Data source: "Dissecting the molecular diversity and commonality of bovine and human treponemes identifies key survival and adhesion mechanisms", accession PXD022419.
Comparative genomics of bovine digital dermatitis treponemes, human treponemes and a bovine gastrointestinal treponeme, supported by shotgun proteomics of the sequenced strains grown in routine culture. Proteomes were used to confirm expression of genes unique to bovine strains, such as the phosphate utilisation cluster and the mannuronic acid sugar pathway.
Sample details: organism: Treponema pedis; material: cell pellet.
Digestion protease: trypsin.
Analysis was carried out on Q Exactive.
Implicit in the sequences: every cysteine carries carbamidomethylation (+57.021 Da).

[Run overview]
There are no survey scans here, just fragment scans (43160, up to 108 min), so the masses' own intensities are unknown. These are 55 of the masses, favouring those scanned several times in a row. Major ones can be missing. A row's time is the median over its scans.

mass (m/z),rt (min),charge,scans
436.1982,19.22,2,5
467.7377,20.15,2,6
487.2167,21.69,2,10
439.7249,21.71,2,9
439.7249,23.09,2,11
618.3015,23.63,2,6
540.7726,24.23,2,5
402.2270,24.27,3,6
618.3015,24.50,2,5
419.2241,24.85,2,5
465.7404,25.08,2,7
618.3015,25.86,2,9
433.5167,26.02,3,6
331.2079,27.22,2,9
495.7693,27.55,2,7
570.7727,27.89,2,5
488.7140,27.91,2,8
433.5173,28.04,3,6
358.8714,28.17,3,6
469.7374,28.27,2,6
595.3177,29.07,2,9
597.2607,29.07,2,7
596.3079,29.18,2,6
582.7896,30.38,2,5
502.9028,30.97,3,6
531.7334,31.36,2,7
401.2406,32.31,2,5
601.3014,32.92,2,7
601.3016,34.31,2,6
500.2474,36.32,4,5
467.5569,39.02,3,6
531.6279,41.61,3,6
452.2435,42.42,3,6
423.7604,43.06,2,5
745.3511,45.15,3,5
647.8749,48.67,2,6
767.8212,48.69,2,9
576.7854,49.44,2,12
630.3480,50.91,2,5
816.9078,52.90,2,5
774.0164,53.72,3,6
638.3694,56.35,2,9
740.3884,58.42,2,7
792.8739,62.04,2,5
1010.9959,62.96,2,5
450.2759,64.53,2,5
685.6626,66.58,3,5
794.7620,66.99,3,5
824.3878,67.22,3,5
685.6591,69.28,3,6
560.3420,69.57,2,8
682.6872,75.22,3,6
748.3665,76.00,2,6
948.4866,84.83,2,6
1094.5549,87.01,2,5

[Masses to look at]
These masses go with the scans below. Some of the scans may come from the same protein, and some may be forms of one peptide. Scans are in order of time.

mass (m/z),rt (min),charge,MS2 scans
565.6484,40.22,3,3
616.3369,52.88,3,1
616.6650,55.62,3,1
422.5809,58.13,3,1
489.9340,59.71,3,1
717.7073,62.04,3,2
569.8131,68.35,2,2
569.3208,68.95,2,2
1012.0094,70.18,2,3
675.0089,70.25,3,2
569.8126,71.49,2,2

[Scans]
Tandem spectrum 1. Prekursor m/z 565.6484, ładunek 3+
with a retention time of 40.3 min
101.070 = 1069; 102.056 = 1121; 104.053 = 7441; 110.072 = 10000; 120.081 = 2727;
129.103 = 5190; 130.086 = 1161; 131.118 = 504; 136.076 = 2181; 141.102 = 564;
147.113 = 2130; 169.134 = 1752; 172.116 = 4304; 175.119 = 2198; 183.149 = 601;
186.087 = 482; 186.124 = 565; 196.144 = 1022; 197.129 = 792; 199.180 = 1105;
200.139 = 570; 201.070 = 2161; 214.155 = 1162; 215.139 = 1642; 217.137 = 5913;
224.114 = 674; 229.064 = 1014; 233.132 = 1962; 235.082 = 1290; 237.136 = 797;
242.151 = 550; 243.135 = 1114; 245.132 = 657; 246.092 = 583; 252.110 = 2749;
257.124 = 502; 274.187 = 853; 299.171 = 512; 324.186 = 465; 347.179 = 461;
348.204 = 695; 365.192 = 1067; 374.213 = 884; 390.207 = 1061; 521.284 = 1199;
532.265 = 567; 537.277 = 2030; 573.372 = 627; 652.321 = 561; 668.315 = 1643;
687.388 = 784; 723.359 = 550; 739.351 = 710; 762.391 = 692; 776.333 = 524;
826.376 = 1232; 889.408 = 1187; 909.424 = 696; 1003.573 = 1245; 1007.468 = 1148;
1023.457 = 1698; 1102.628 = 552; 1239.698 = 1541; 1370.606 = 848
Sequences that fit:
- MNPIHVTSEIGQLKK (confidence 90%)
Protein: Arginine deiminase (arcA, S6A2A1, Treponema pedis)
Fragment ions:
101.070 = 1069 (immonium Q); 102.056 = 1121 (immonium E); 104.053 = 7441 (immonium M); 110.072 = 10000 (immonium H); 120.081 = 2727 (unassigned);
129.103 = 5190 (y1-H2O); 130.086 = 1161 (y1-NH3); 131.118 = 504 (unassigned); 136.076 = 2181 (unassigned); 141.102 = 564 (unassigned);
147.113 = 2130 (y1); 169.134 = 1752 (unassigned); 172.116 = 4304 (unassigned); 175.119 = 2198 (unassigned); 183.149 = 601 (unassigned);
186.087 = 482 (unassigned); 186.124 = 565 (unassigned); 196.144 = 1022 (unassigned); 197.129 = 792 (unassigned); 199.180 = 1105 (unassigned);
200.139 = 570 (unassigned); 201.070 = 2161 (unassigned); 214.155 = 1162 (unassigned); 215.139 = 1642 (unassigned); 217.137 = 5913 (unassigned);
224.114 = 674 (unassigned); 229.064 = 1014 (b2-NH3); 233.132 = 1962 (unassigned); 235.082 = 1290 (unassigned); 237.136 = 797 (unassigned);
242.151 = 550 (unassigned); 243.135 = 1114 (unassigned); 245.132 = 657 (unassigned); 246.092 = 583 (b2); 252.110 = 2749 (unassigned);
257.124 = 502 (unassigned); 274.187 = 853 (unassigned); 299.171 = 512 (internal IGQ); 324.186 = 465 (unassigned); 347.179 = 461 (unassigned);
348.204 = 695 (internal PIH); 365.192 = 1067 (unassigned); 374.213 = 884 (unassigned); 390.207 = 1061 (unassigned); 521.284 = 1199 (unassigned);
532.265 = 567 (unassigned); 537.277 = 2030 (unassigned); 573.372 = 627 (y5); 652.321 = 561 (unassigned); 668.315 = 1643 (unassigned);
687.388 = 784 (unassigned); 723.359 = 550 (unassigned); 739.351 = 710 (unassigned); 762.391 = 692 (unassigned); 776.333 = 524 (unassigned);
826.376 = 1232 (unassigned); 889.408 = 1187 (unassigned); 909.424 = 696 (unassigned); 1003.573 = 1245 (y9); 1007.468 = 1148 (unassigned);
1023.457 = 1698 (unassigned); 1102.628 = 552 (y10); 1239.698 = 1541 (y11); 1370.606 = 848 (unassigned)
Further peaks fit a co-eluting peptide: MIINHNM(+15.99)SAM(+15.99)FAQR, charge 3, m/z 565.93; its peaks: y1 175.119, b2 245.132, y3 374.213, y4 521.284, y5 668.315, b6 723.359, y6 739.351

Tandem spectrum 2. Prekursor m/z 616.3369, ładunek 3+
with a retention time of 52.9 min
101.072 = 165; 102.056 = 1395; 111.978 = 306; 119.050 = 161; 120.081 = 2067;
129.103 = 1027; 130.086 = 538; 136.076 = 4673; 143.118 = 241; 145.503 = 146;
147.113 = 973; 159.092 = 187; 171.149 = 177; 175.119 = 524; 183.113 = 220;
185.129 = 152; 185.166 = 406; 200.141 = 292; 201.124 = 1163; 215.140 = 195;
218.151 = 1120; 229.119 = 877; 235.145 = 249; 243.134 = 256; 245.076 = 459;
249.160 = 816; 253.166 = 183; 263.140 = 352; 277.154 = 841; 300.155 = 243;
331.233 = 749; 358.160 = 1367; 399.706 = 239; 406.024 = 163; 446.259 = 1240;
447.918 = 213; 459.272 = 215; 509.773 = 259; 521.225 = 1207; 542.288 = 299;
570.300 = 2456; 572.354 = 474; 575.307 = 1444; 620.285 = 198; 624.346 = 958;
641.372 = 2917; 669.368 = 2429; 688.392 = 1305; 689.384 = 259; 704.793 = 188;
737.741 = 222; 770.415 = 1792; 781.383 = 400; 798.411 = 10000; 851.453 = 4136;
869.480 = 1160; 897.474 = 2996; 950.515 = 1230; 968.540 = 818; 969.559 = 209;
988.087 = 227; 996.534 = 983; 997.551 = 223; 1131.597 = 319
Sequences that fit:
- LRENGVEVVYLEDLAK (confidence 99%)
Protein: Arginine deiminase (arcA, S6A2A1, Treponema pedis)
Fragment ions:
101.072 = 165 (unassigned); 102.056 = 1395 (immonium E); 111.978 = 306 (unassigned); 119.050 = 161 (unassigned); 120.081 = 2067 (unassigned);
129.103 = 1027 (y1-H2O); 130.086 = 538 (y1-NH3); 136.076 = 4673 (immonium Y); 143.118 = 241 (unassigned); 145.503 = 146 (unassigned);
147.113 = 973 (y1); 159.092 = 187 (unassigned); 171.149 = 177 (unassigned); 175.119 = 524 (unassigned); 183.113 = 220 (unassigned);
185.129 = 152 (internal LA); 185.166 = 406 (unassigned); 200.141 = 292 (y2-H2O); 201.124 = 1163 (y2-NH3); 215.140 = 195 (internal LE-CO);
218.151 = 1120 (y2); 229.119 = 877 (internal VE); 235.145 = 249 (internal VY-CO); 243.134 = 256 (internal LE); 245.076 = 459 (internal ED);
249.160 = 816 (internal YL-CO); 253.166 = 183 (b2-NH3); 263.140 = 352 (internal VY); 277.154 = 841 (internal YL); 300.155 = 243 (internal DLA);
331.233 = 749 (y3); 358.160 = 1367 (internal LED); 399.706 = 239 (b7^2+); 406.024 = 163 (unassigned); 446.259 = 1240 (y4);
447.918 = 213 (unassigned); 459.272 = 215 (unassigned); 509.773 = 259 (unassigned); 521.225 = 1207 (internal YLED); 542.288 = 299 (unassigned);
570.300 = 2456 (b5); 572.354 = 474 (unassigned); 575.307 = 1444 (y5); 620.285 = 198 (unassigned); 624.346 = 958 (unassigned);
641.372 = 2917 (a6); 669.368 = 2429 (b6); 688.392 = 1305 (y6); 689.384 = 259 (unassigned); 704.793 = 188 (unassigned);
737.741 = 222 (unassigned); 770.415 = 1792 (a7); 781.383 = 400 (b7-NH3); 798.411 = 10000 (b7); 851.453 = 4136 (y7);
869.480 = 1160 (a8); 897.474 = 2996 (b8); 950.515 = 1230 (y8); 968.540 = 818 (unassigned); 969.559 = 209 (unassigned);
988.087 = 227 (unassigned); 996.534 = 983 (b9); 997.551 = 223 (unassigned); 1131.597 = 319 (unassigned)

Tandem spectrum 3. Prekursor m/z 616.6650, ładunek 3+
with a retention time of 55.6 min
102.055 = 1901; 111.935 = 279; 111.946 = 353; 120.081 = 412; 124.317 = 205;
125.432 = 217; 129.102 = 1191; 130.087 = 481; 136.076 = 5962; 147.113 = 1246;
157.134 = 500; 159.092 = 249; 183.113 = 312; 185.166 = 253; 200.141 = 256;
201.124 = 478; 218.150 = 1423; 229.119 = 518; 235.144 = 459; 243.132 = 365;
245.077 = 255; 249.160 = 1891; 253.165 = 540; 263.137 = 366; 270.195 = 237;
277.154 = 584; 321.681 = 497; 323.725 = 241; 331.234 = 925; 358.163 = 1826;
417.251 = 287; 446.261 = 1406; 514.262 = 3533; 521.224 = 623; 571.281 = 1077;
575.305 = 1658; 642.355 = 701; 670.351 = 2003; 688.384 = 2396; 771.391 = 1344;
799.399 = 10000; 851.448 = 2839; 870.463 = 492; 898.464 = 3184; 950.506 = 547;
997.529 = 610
Relative to scan 2, this peptide measures about 0.98 Da heavier. Shared peaks include scan 2's y1, y2, y3, y4, y5, y6 and y7. Shifted by that mass: that scan's b5 to 571.281, b6 to 670.351, b7 to 799.399, b8 to 898.464, b9 to 997.529.
Sequences that fit:
- LREN(+0.98)GVEVVYLEDLAK (confidence 98%)
Protein: Arginine deiminase (arcA, S6A2A1, Treponema pedis)
Fragment ions:
102.055 = 1901 (immonium E); 111.935 = 279 (unassigned); 111.946 = 353 (unassigned); 120.081 = 412 (unassigned); 124.317 = 205 (unassigned);
125.432 = 217 (unassigned); 129.102 = 1191 (y1-H2O); 130.087 = 481 (y1-NH3); 136.076 = 5962 (immonium Y); 147.113 = 1246 (y1);
157.134 = 500 (unassigned); 159.092 = 249 (unassigned); 183.113 = 312 (unassigned); 185.166 = 253 (unassigned); 200.141 = 256 (y2-H2O);
201.124 = 478 (y2-NH3); 218.150 = 1423 (y2); 229.119 = 518 (internal VE); 235.144 = 459 (internal VY-CO); 243.132 = 365 (internal LE);
245.077 = 255 (internal EN(+0.98)); 249.160 = 1891 (internal YL-CO); 253.165 = 540 (b2-NH3); 263.137 = 366 (internal VY); 270.195 = 237 (b2);
277.154 = 584 (internal YL); 321.681 = 497 (unassigned); 323.725 = 241 (unassigned); 331.234 = 925 (y3); 358.163 = 1826 (internal LED);
417.251 = 287 (unassigned); 446.261 = 1406 (y4); 514.262 = 3533 (b4); 521.224 = 623 (internal YLED); 571.281 = 1077 (b5);
575.305 = 1658 (y5); 642.355 = 701 (a6); 670.351 = 2003 (b6); 688.384 = 2396 (y6); 771.391 = 1344 (unassigned);
799.399 = 10000 (b7); 851.448 = 2839 (y7); 870.463 = 492 (a8); 898.464 = 3184 (b8); 950.506 = 547 (unassigned);
997.529 = 610 (b9)

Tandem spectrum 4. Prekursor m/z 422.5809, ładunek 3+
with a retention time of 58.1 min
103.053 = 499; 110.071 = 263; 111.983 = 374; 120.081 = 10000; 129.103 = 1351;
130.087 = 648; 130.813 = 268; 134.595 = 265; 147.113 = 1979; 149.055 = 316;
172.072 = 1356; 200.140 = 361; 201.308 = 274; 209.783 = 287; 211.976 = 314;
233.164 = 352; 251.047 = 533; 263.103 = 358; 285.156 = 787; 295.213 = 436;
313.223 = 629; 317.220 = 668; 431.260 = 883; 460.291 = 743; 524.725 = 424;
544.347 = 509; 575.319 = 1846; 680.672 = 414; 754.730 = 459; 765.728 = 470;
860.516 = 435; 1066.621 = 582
Sequences that fit:
- KALFDFLNGIK (confidence 99%)
Protein: Arginine deiminase (arcA, S6A2A1, Treponema pedis)
Fragment ions:
103.053 = 499 (unassigned); 110.071 = 263 (unassigned); 111.983 = 374 (unassigned); 120.081 = 10000 (immonium F); 129.103 = 1351 (y1-H2O);
130.087 = 648 (y1-NH3); 130.813 = 268 (unassigned); 134.595 = 265 (unassigned); 147.113 = 1979 (y1); 149.055 = 316 (unassigned);
172.072 = 1356 (internal NG); 200.140 = 361 (b2); 201.308 = 274 (unassigned); 209.783 = 287 (unassigned); 211.976 = 314 (unassigned);
233.164 = 352 (unassigned); 251.047 = 533 (unassigned); 263.103 = 358 (internal FD); 285.156 = 787 (internal LNG); 295.213 = 436 (b3-H2O);
313.223 = 629 (b3); 317.220 = 668 (y3); 431.260 = 883 (y4); 460.291 = 743 (b4); 524.725 = 424 (unassigned);
544.347 = 509 (y5); 575.319 = 1846 (b5); 680.672 = 414 (unassigned); 754.730 = 459 (unassigned); 765.728 = 470 (unassigned);
860.516 = 435 (unassigned); 1066.621 = 582 (unassigned)

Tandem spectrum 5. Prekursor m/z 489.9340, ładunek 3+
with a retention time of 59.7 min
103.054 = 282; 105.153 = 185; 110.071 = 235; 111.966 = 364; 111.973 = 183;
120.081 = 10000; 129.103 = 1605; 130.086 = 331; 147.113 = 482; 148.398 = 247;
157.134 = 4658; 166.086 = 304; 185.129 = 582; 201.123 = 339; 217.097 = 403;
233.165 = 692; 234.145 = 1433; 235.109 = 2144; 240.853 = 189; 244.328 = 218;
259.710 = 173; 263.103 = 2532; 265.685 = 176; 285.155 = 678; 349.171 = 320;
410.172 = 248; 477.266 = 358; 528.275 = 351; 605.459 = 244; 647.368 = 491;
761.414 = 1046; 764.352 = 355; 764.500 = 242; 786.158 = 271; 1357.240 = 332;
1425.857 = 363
Sequences that fit:
- ALFDFLNGIKDSK (confidence 99%)
Protein: Arginine deiminase (arcA, S6A2A1, Treponema pedis)
Fragment ions:
103.054 = 282 (unassigned); 105.153 = 185 (unassigned); 110.071 = 235 (unassigned); 111.966 = 364 (unassigned); 111.973 = 183 (unassigned);
120.081 = 10000 (immonium F); 129.103 = 1605 (y1-H2O); 130.086 = 331 (y1-NH3); 147.113 = 482 (y1); 148.398 = 247 (unassigned);
157.134 = 4658 (a2); 166.086 = 304 (y3-H2O^2+); 185.129 = 582 (b2); 201.123 = 339 (unassigned); 217.097 = 403 (unassigned);
233.165 = 692 (unassigned); 234.145 = 1433 (y2); 235.109 = 2144 (internal FD-CO); 240.853 = 189 (unassigned); 244.328 = 218 (unassigned);
259.710 = 173 (unassigned); 263.103 = 2532 (internal FD); 265.685 = 176 (unassigned); 285.155 = 678 (internal LNG); 349.171 = 320 (y3);
410.172 = 248 (internal FDF); 477.266 = 358 (y4); 528.275 = 351 (unassigned); 605.459 = 244 (unassigned); 647.368 = 491 (y6);
761.414 = 1046 (y7); 764.352 = 355 (unassigned); 764.500 = 242 (unassigned); 786.158 = 271 (unassigned); 1357.240 = 332 (unassigned);
1425.857 = 363 (unassigned)

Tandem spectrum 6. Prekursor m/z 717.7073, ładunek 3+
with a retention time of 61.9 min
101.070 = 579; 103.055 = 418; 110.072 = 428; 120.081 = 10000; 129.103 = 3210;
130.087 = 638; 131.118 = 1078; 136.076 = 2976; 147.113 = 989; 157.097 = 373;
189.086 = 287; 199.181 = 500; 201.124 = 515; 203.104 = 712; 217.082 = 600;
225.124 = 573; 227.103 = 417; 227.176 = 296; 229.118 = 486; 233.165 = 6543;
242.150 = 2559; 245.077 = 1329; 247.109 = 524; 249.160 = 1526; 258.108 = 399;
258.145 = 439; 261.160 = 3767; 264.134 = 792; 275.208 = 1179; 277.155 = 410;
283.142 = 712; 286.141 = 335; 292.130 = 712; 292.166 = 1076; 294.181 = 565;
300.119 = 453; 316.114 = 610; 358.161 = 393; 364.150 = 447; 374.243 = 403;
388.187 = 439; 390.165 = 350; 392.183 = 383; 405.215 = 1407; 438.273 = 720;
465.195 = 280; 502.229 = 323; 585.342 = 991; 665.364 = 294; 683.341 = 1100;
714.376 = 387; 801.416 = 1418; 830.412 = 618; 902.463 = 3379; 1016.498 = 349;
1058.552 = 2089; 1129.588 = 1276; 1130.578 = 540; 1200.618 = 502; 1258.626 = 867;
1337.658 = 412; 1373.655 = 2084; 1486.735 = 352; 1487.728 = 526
Sequences that fit:
- FLLQYIDEAGVTSEFYKK (confidence 99%)
Protein: Arginine deiminase (arcA, S6A2A1, Treponema pedis)
Fragment ions:
101.070 = 579 (immonium Q); 103.055 = 418 (unassigned); 110.072 = 428 (unassigned); 120.081 = 10000 (immonium F); 129.103 = 3210 (y1-H2O);
130.087 = 638 (y1-NH3); 131.118 = 1078 (unassigned); 136.076 = 2976 (immonium Y); 147.113 = 989 (y1); 157.097 = 373 (internal GV);
189.086 = 287 (internal TS); 199.181 = 500 (internal LL-CO); 201.124 = 515 (internal VT); 203.104 = 712 (unassigned); 217.082 = 600 (internal SE);
225.124 = 573 (unassigned); 227.103 = 417 (unassigned); 227.176 = 296 (internal LL); 229.118 = 486 (internal ID); 233.165 = 6543 (a2);
242.150 = 2559 (internal LQ); 245.077 = 1329 (internal DE); 247.109 = 524 (unassigned); 249.160 = 1526 (internal YI-CO); 258.108 = 399 (internal EAG);
258.145 = 439 (internal GVT); 261.160 = 3767 (b2); 264.134 = 792 (internal QY-CO); 275.208 = 1179 (y2); 277.155 = 410 (internal YI);
283.142 = 712 (unassigned); 286.141 = 335 (unassigned); 292.130 = 712 (internal QY); 292.166 = 1076 (internal YK); 294.181 = 565 (unassigned);
300.119 = 453 (unassigned); 316.114 = 610 (internal DEA); 358.161 = 393 (internal IDE); 364.150 = 447 (internal SEF); 374.243 = 403 (b3);
388.187 = 439 (unassigned); 390.165 = 350 (unassigned); 392.183 = 383 (internal YID); 405.215 = 1407 (internal LQY); 438.273 = 720 (y3);
465.195 = 280 (internal TSEF); 502.229 = 323 (unassigned); 585.342 = 991 (y4); 665.364 = 294 (b5); 683.341 = 1100 (unassigned);
714.376 = 387 (y5); 801.416 = 1418 (y6); 830.412 = 618 (unassigned); 902.463 = 3379 (y7); 1016.498 = 349 (unassigned);
1058.552 = 2089 (y9); 1129.588 = 1276 (y10); 1130.578 = 540 (unassigned); 1200.618 = 502 (unassigned); 1258.626 = 867 (y11);
1337.658 = 412 (unassigned); 1373.655 = 2084 (y12); 1486.735 = 352 (y13); 1487.728 = 526 (y13 M+1)

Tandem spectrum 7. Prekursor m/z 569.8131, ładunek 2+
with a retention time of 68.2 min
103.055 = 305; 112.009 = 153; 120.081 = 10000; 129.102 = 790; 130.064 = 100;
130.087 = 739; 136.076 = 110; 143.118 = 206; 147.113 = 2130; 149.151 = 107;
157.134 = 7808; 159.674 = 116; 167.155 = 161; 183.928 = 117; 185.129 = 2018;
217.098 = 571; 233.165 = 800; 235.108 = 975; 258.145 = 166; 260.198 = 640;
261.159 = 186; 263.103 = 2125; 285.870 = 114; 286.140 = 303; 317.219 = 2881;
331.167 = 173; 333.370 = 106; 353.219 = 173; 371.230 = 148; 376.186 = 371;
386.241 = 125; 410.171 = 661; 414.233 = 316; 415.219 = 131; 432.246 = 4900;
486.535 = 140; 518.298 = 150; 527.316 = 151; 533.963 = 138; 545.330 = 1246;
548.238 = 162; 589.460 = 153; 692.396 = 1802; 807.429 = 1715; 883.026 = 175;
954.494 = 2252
Against scan 5, this peptide measures about 329.17 Da lighter. Shared peaks include scan 5's b2 and y1. Shifted by that mass: scan 5's y7 to 432.246 (y4 here).
Sequences that fit:
- ALFDFLN(+0.98)GIK (confidence 99%)
Protein: Arginine deiminase (arcA, S6A2A1, Treponema pedis)
Fragment ions:
103.055 = 305 (unassigned); 112.009 = 153 (unassigned); 120.081 = 10000 (immonium F); 129.102 = 790 (y1-H2O); 130.064 = 100 (unassigned);
130.087 = 739 (y1-NH3); 136.076 = 110 (unassigned); 143.118 = 206 (unassigned); 147.113 = 2130 (y1); 149.151 = 107 (unassigned);
157.134 = 7808 (a2); 159.674 = 116 (unassigned); 167.155 = 161 (unassigned); 183.928 = 117 (unassigned); 185.129 = 2018 (b2);
217.098 = 571 (unassigned); 233.165 = 800 (internal LF-CO); 235.108 = 975 (internal FD-CO); 258.145 = 166 (unassigned); 260.198 = 640 (y2);
261.159 = 186 (internal LF); 263.103 = 2125 (internal FD); 285.870 = 114 (unassigned); 286.140 = 303 (internal LN(+0.98)G); 317.219 = 2881 (y3);
331.167 = 173 (unassigned); 333.370 = 106 (unassigned); 353.219 = 173 (unassigned); 371.230 = 148 (unassigned); 376.186 = 371 (internal LFD);
386.241 = 125 (unassigned); 410.171 = 661 (internal FDF); 414.233 = 316 (y4-H2O); 415.219 = 131 (y4-NH3); 432.246 = 4900 (y4);
486.535 = 140 (unassigned); 518.298 = 150 (unassigned); 527.316 = 151 (unassigned); 533.963 = 138 (unassigned); 545.330 = 1246 (y5);
548.238 = 162 (unassigned); 589.460 = 153 (unassigned); 692.396 = 1802 (y6); 807.429 = 1715 (y7); 883.026 = 175 (unassigned);
954.494 = 2252 (y8)

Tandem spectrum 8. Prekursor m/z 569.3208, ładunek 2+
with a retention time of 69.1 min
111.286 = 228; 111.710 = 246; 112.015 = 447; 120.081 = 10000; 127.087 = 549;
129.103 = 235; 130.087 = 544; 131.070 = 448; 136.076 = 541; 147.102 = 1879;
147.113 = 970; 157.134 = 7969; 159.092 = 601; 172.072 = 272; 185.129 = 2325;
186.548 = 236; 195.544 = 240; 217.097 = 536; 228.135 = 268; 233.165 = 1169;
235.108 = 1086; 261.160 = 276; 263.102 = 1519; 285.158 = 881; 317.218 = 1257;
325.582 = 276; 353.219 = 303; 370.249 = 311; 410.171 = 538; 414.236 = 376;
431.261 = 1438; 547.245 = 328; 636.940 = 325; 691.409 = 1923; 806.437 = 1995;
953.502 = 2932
Relative to scan 7, this peptide measures about 0.98 Da lighter. The peaks in common include that scan's b2, y1 and y3. Moved by the same mass: scan 7's y4 to 431.261, y6 to 691.409, y7 to 806.437, y8 to 953.502.
Sequences that fit:
- ALFDFLNGIK (confidence 99%)
Protein: Arginine deiminase (arcA, S6A2A1, Treponema pedis)
Fragment ions:
111.286 = 228 (unassigned); 111.710 = 246 (unassigned); 112.015 = 447 (unassigned); 120.081 = 10000 (immonium F); 127.087 = 549 (unassigned);
129.103 = 235 (y1-H2O); 130.087 = 544 (y1-NH3); 131.070 = 448 (unassigned); 136.076 = 541 (unassigned); 147.102 = 1879 (unassigned);
147.113 = 970 (y1); 157.134 = 7969 (a2); 159.092 = 601 (unassigned); 172.072 = 272 (internal NG); 185.129 = 2325 (b2);
186.548 = 236 (unassigned); 195.544 = 240 (unassigned); 217.097 = 536 (unassigned); 228.135 = 268 (internal LN); 233.165 = 1169 (internal LF-CO);
235.108 = 1086 (internal FD-CO); 261.160 = 276 (internal LF); 263.102 = 1519 (internal FD); 285.158 = 881 (internal LNG); 317.218 = 1257 (y3);
325.582 = 276 (unassigned); 353.219 = 303 (unassigned); 370.249 = 311 (unassigned); 410.171 = 538 (internal FDF); 414.236 = 376 (y4-NH3);
431.261 = 1438 (y4); 547.245 = 328 (unassigned); 636.940 = 325 (unassigned); 691.409 = 1923 (y6); 806.437 = 1995 (y7);
953.502 = 2932 (y8)

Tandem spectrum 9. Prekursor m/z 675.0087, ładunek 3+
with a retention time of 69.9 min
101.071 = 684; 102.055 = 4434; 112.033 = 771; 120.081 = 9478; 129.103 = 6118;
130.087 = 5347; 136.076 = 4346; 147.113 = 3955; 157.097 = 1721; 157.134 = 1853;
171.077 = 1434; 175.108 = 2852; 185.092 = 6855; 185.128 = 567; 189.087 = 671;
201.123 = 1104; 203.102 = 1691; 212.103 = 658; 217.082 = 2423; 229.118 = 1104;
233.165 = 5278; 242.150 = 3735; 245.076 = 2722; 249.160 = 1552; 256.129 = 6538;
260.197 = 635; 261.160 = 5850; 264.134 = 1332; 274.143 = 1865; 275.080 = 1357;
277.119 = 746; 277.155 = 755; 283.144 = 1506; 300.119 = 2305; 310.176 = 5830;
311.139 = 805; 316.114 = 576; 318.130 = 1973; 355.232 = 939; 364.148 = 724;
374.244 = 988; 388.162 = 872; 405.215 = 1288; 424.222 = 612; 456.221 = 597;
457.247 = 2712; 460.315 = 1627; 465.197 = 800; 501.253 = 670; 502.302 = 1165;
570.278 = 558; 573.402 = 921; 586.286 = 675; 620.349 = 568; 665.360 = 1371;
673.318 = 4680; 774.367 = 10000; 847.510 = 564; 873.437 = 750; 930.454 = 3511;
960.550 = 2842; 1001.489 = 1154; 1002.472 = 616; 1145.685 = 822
Compared with scan 6, the neutral mass is about 128.10 Da lighter. Shared peaks include scan 6's b2, b3, b5 and y1. Moved by the same mass: that scan's y3 to 310.176 (y2 here), y4 to 457.247 (y3 here), y5 to 586.286 (y4 here), y6 to 673.318 (y5 here), y7 to 774.367 (y6 here).
Sequences that fit:
- FLLQYIDEAGVTSEFYK (confidence 99%)
Protein: Arginine deiminase (arcA, S6A2A1, Treponema pedis)
Fragment ions:
101.071 = 684 (immonium Q); 102.055 = 4434 (immonium E); 112.033 = 771 (unassigned); 120.081 = 9478 (immonium F); 129.103 = 6118 (y1-H2O);
130.087 = 5347 (y1-NH3); 136.076 = 4346 (immonium Y); 147.113 = 3955 (y1); 157.097 = 1721 (internal GV); 157.134 = 1853 (unassigned);
171.077 = 1434 (internal TS-H2O); 175.108 = 2852 (unassigned); 185.092 = 6855 (unassigned); 185.128 = 567 (unassigned); 189.087 = 671 (internal TS);
201.123 = 1104 (internal VT); 203.102 = 1691 (unassigned); 212.103 = 658 (unassigned); 217.082 = 2423 (internal SE); 229.118 = 1104 (internal ID);
233.165 = 5278 (a2); 242.150 = 3735 (internal LQ); 245.076 = 2722 (internal DE); 249.160 = 1552 (internal YI-CO); 256.129 = 6538 (unassigned);
260.197 = 635 (unassigned); 261.160 = 5850 (b2); 264.134 = 1332 (unassigned); 274.143 = 1865 (unassigned); 275.080 = 1357 (unassigned);
277.119 = 746 (internal EF); 277.155 = 755 (internal YI); 283.144 = 1506 (internal FY-CO); 300.119 = 2305 (internal TSE-H2O); 310.176 = 5830 (y2);
311.139 = 805 (internal FY); 316.114 = 576 (internal DEA); 318.130 = 1973 (internal TSE); 355.232 = 939 (internal LLQ); 364.148 = 724 (internal SEF);
374.244 = 988 (b3); 388.162 = 872 (unassigned); 405.215 = 1288 (internal LQY); 424.222 = 612 (unassigned); 456.221 = 597 (unassigned);
457.247 = 2712 (y3); 460.315 = 1627 (unassigned); 465.197 = 800 (internal TSEF); 501.253 = 670 (y9^2+); 502.302 = 1165 (b4);
570.278 = 558 (unassigned); 573.402 = 921 (unassigned); 586.286 = 675 (y4); 620.349 = 568 (unassigned); 665.360 = 1371 (b5);
673.318 = 4680 (y5); 774.367 = 10000 (y6); 847.510 = 564 (unassigned); 873.437 = 750 (y7); 930.454 = 3511 (y8);
960.550 = 2842 (unassigned); 1001.489 = 1154 (y9); 1002.472 = 616 (unassigned); 1145.685 = 822 (unassigned)

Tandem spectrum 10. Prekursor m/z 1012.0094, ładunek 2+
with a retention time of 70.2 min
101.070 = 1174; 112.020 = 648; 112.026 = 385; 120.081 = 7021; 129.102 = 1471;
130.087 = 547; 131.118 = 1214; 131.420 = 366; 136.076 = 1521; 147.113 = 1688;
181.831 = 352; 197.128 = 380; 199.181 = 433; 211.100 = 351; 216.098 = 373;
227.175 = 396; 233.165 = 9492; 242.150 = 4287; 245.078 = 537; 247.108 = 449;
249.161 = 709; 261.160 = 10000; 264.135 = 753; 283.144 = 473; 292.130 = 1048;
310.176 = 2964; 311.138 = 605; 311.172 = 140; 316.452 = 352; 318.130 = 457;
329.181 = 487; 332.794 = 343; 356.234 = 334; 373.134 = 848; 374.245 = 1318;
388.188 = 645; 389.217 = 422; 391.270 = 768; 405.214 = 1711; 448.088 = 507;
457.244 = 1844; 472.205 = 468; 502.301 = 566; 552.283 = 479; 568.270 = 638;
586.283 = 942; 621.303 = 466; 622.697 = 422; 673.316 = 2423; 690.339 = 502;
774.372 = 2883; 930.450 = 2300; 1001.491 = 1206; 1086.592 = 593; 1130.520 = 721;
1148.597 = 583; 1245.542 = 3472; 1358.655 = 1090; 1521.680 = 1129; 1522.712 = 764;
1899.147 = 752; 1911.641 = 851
Same neutral mass as scan 9, at another charge and at about the same time. The peaks in common include scan 9's y1, y2, y3, y4, y5, y6, y8 and y9.
Sequences that fit:
- FLLQYIDEAGVTSEFYK (confidence 99%)
Protein: Arginine deiminase (arcA, S6A2A1, Treponema pedis)
Fragment ions:
101.070 = 1174 (immonium Q); 112.020 = 648 (unassigned); 112.026 = 385 (unassigned); 120.081 = 7021 (immonium F); 129.102 = 1471 (y1-H2O);
130.087 = 547 (y1-NH3); 131.118 = 1214 (unassigned); 131.420 = 366 (unassigned); 136.076 = 1521 (immonium Y); 147.113 = 1688 (y1);
181.831 = 352 (unassigned); 197.128 = 380 (unassigned); 199.181 = 433 (internal LL-CO); 211.100 = 351 (unassigned); 216.098 = 373 (unassigned);
227.175 = 396 (internal LL); 233.165 = 9492 (a2); 242.150 = 4287 (internal LQ); 245.078 = 537 (internal DE); 247.108 = 449 (unassigned);
249.161 = 709 (unassigned); 261.160 = 10000 (b2); 264.135 = 753 (internal QY-CO); 283.144 = 473 (internal FY-CO); 292.130 = 1048 (internal QY);
310.176 = 2964 (y2); 311.138 = 605 (internal FY); 311.172 = 140 (unassigned); 316.452 = 352 (unassigned); 318.130 = 457 (internal TSE);
329.181 = 487 (internal AGVT); 332.794 = 343 (unassigned); 356.234 = 334 (b3-H2O); 373.134 = 848 (internal DEAG); 374.245 = 1318 (b3);
388.188 = 645 (unassigned); 389.217 = 422 (unassigned); 391.270 = 768 (unassigned); 405.214 = 1711 (internal LQY); 448.088 = 507 (unassigned);
457.244 = 1844 (y3); 472.205 = 468 (unassigned); 502.301 = 566 (b4); 552.283 = 479 (unassigned); 568.270 = 638 (y4-H2O);
586.283 = 942 (y4); 621.303 = 466 (unassigned); 622.697 = 422 (unassigned); 673.316 = 2423 (y5); 690.339 = 502 (unassigned);
774.372 = 2883 (y6); 930.450 = 2300 (y8); 1001.491 = 1206 (y9); 1086.592 = 593 (unassigned); 1130.520 = 721 (y10);
1148.597 = 583 (unassigned); 1245.542 = 3472 (y11); 1358.655 = 1090 (y12); 1521.680 = 1129 (unassigned); 1522.712 = 764 (unassigned);
1899.147 = 752 (unassigned); 1911.641 = 851 (unassigned)

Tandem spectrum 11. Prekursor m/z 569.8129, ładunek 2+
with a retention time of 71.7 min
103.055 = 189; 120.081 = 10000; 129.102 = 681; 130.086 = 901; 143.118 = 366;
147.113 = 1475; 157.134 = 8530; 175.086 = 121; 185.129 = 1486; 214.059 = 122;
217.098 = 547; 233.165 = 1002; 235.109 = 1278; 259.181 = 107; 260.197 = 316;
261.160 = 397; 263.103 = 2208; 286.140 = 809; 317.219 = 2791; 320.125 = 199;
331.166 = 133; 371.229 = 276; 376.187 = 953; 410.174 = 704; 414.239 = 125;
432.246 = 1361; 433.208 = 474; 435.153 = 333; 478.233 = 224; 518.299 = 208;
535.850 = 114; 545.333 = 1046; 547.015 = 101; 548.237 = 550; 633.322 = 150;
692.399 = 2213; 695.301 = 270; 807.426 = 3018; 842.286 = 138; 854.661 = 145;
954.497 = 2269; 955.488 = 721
The same precursor as scan 7, but 3 min later. Shared peaks include scan 7's y1, y2, y3, y4, y5, y6, y7 and y8.
Sequences that fit:
- ALFDFLN(+0.98)GIK (confidence 99%)
Protein: Arginine deiminase (arcA, S6A2A1, Treponema pedis)
Fragment ions:
103.055 = 189 (unassigned); 120.081 = 10000 (immonium F); 129.102 = 681 (y1-H2O); 130.086 = 901 (y1-NH3); 143.118 = 366 (unassigned);
147.113 = 1475 (y1); 157.134 = 8530 (a2); 175.086 = 121 (unassigned); 185.129 = 1486 (b2); 214.059 = 122 (unassigned);
217.098 = 547 (unassigned); 233.165 = 1002 (internal LF-CO); 235.109 = 1278 (internal FD-CO); 259.181 = 107 (unassigned); 260.197 = 316 (y2);
261.160 = 397 (internal LF); 263.103 = 2208 (internal FD); 286.140 = 809 (internal LN(+0.98)G); 317.219 = 2791 (y3); 320.125 = 199 (unassigned);
331.166 = 133 (unassigned); 371.229 = 276 (unassigned); 376.187 = 953 (internal LFD); 410.174 = 704 (internal FDF); 414.239 = 125 (unassigned);
432.246 = 1361 (y4); 433.208 = 474 (internal FLN(+0.98)G); 435.153 = 333 (unassigned); 478.233 = 224 (unassigned); 518.299 = 208 (unassigned);
535.850 = 114 (unassigned); 545.333 = 1046 (y5); 547.015 = 101 (unassigned); 548.237 = 550 (unassigned); 633.322 = 150 (unassigned);
692.399 = 2213 (y6); 695.301 = 270 (unassigned); 807.426 = 3018 (y7); 842.286 = 138 (unassigned); 854.661 = 145 (unassigned);
954.497 = 2269 (y8); 955.488 = 721 (unassigned)

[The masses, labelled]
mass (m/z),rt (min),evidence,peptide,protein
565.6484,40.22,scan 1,MNPIHVTSEIGQLKK,arcA
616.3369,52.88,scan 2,LRENGVEVVYLEDLAK,arcA
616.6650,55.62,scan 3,LREN(+0.98)GVEVVYLEDLAK,arcA
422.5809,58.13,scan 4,KALFDFLNGIK,arcA
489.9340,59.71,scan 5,ALFDFLNGIKDSK,arcA
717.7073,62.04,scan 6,FLLQYIDEAGVTSEFYKK,arcA
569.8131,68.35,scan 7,ALFDFLN(+0.98)GIK,arcA
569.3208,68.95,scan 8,ALFDFLNGIK,arcA
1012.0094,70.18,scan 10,FLLQYIDEAGVTSEFYK,arcA
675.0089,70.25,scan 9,FLLQYIDEAGVTSEFYK,arcA
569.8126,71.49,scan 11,ALFDFLN(+0.98)GIK,arcA

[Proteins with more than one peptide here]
- Scans 1, 2, 3, 4, 5, 6, 7, 8, 9, 10 and 11: 7 peptides of Arginine deiminase (arcA, S6A2A1, Treponema pedis). These scans cover residues 1-15, 58-73 and 86-116 of its 409 residues.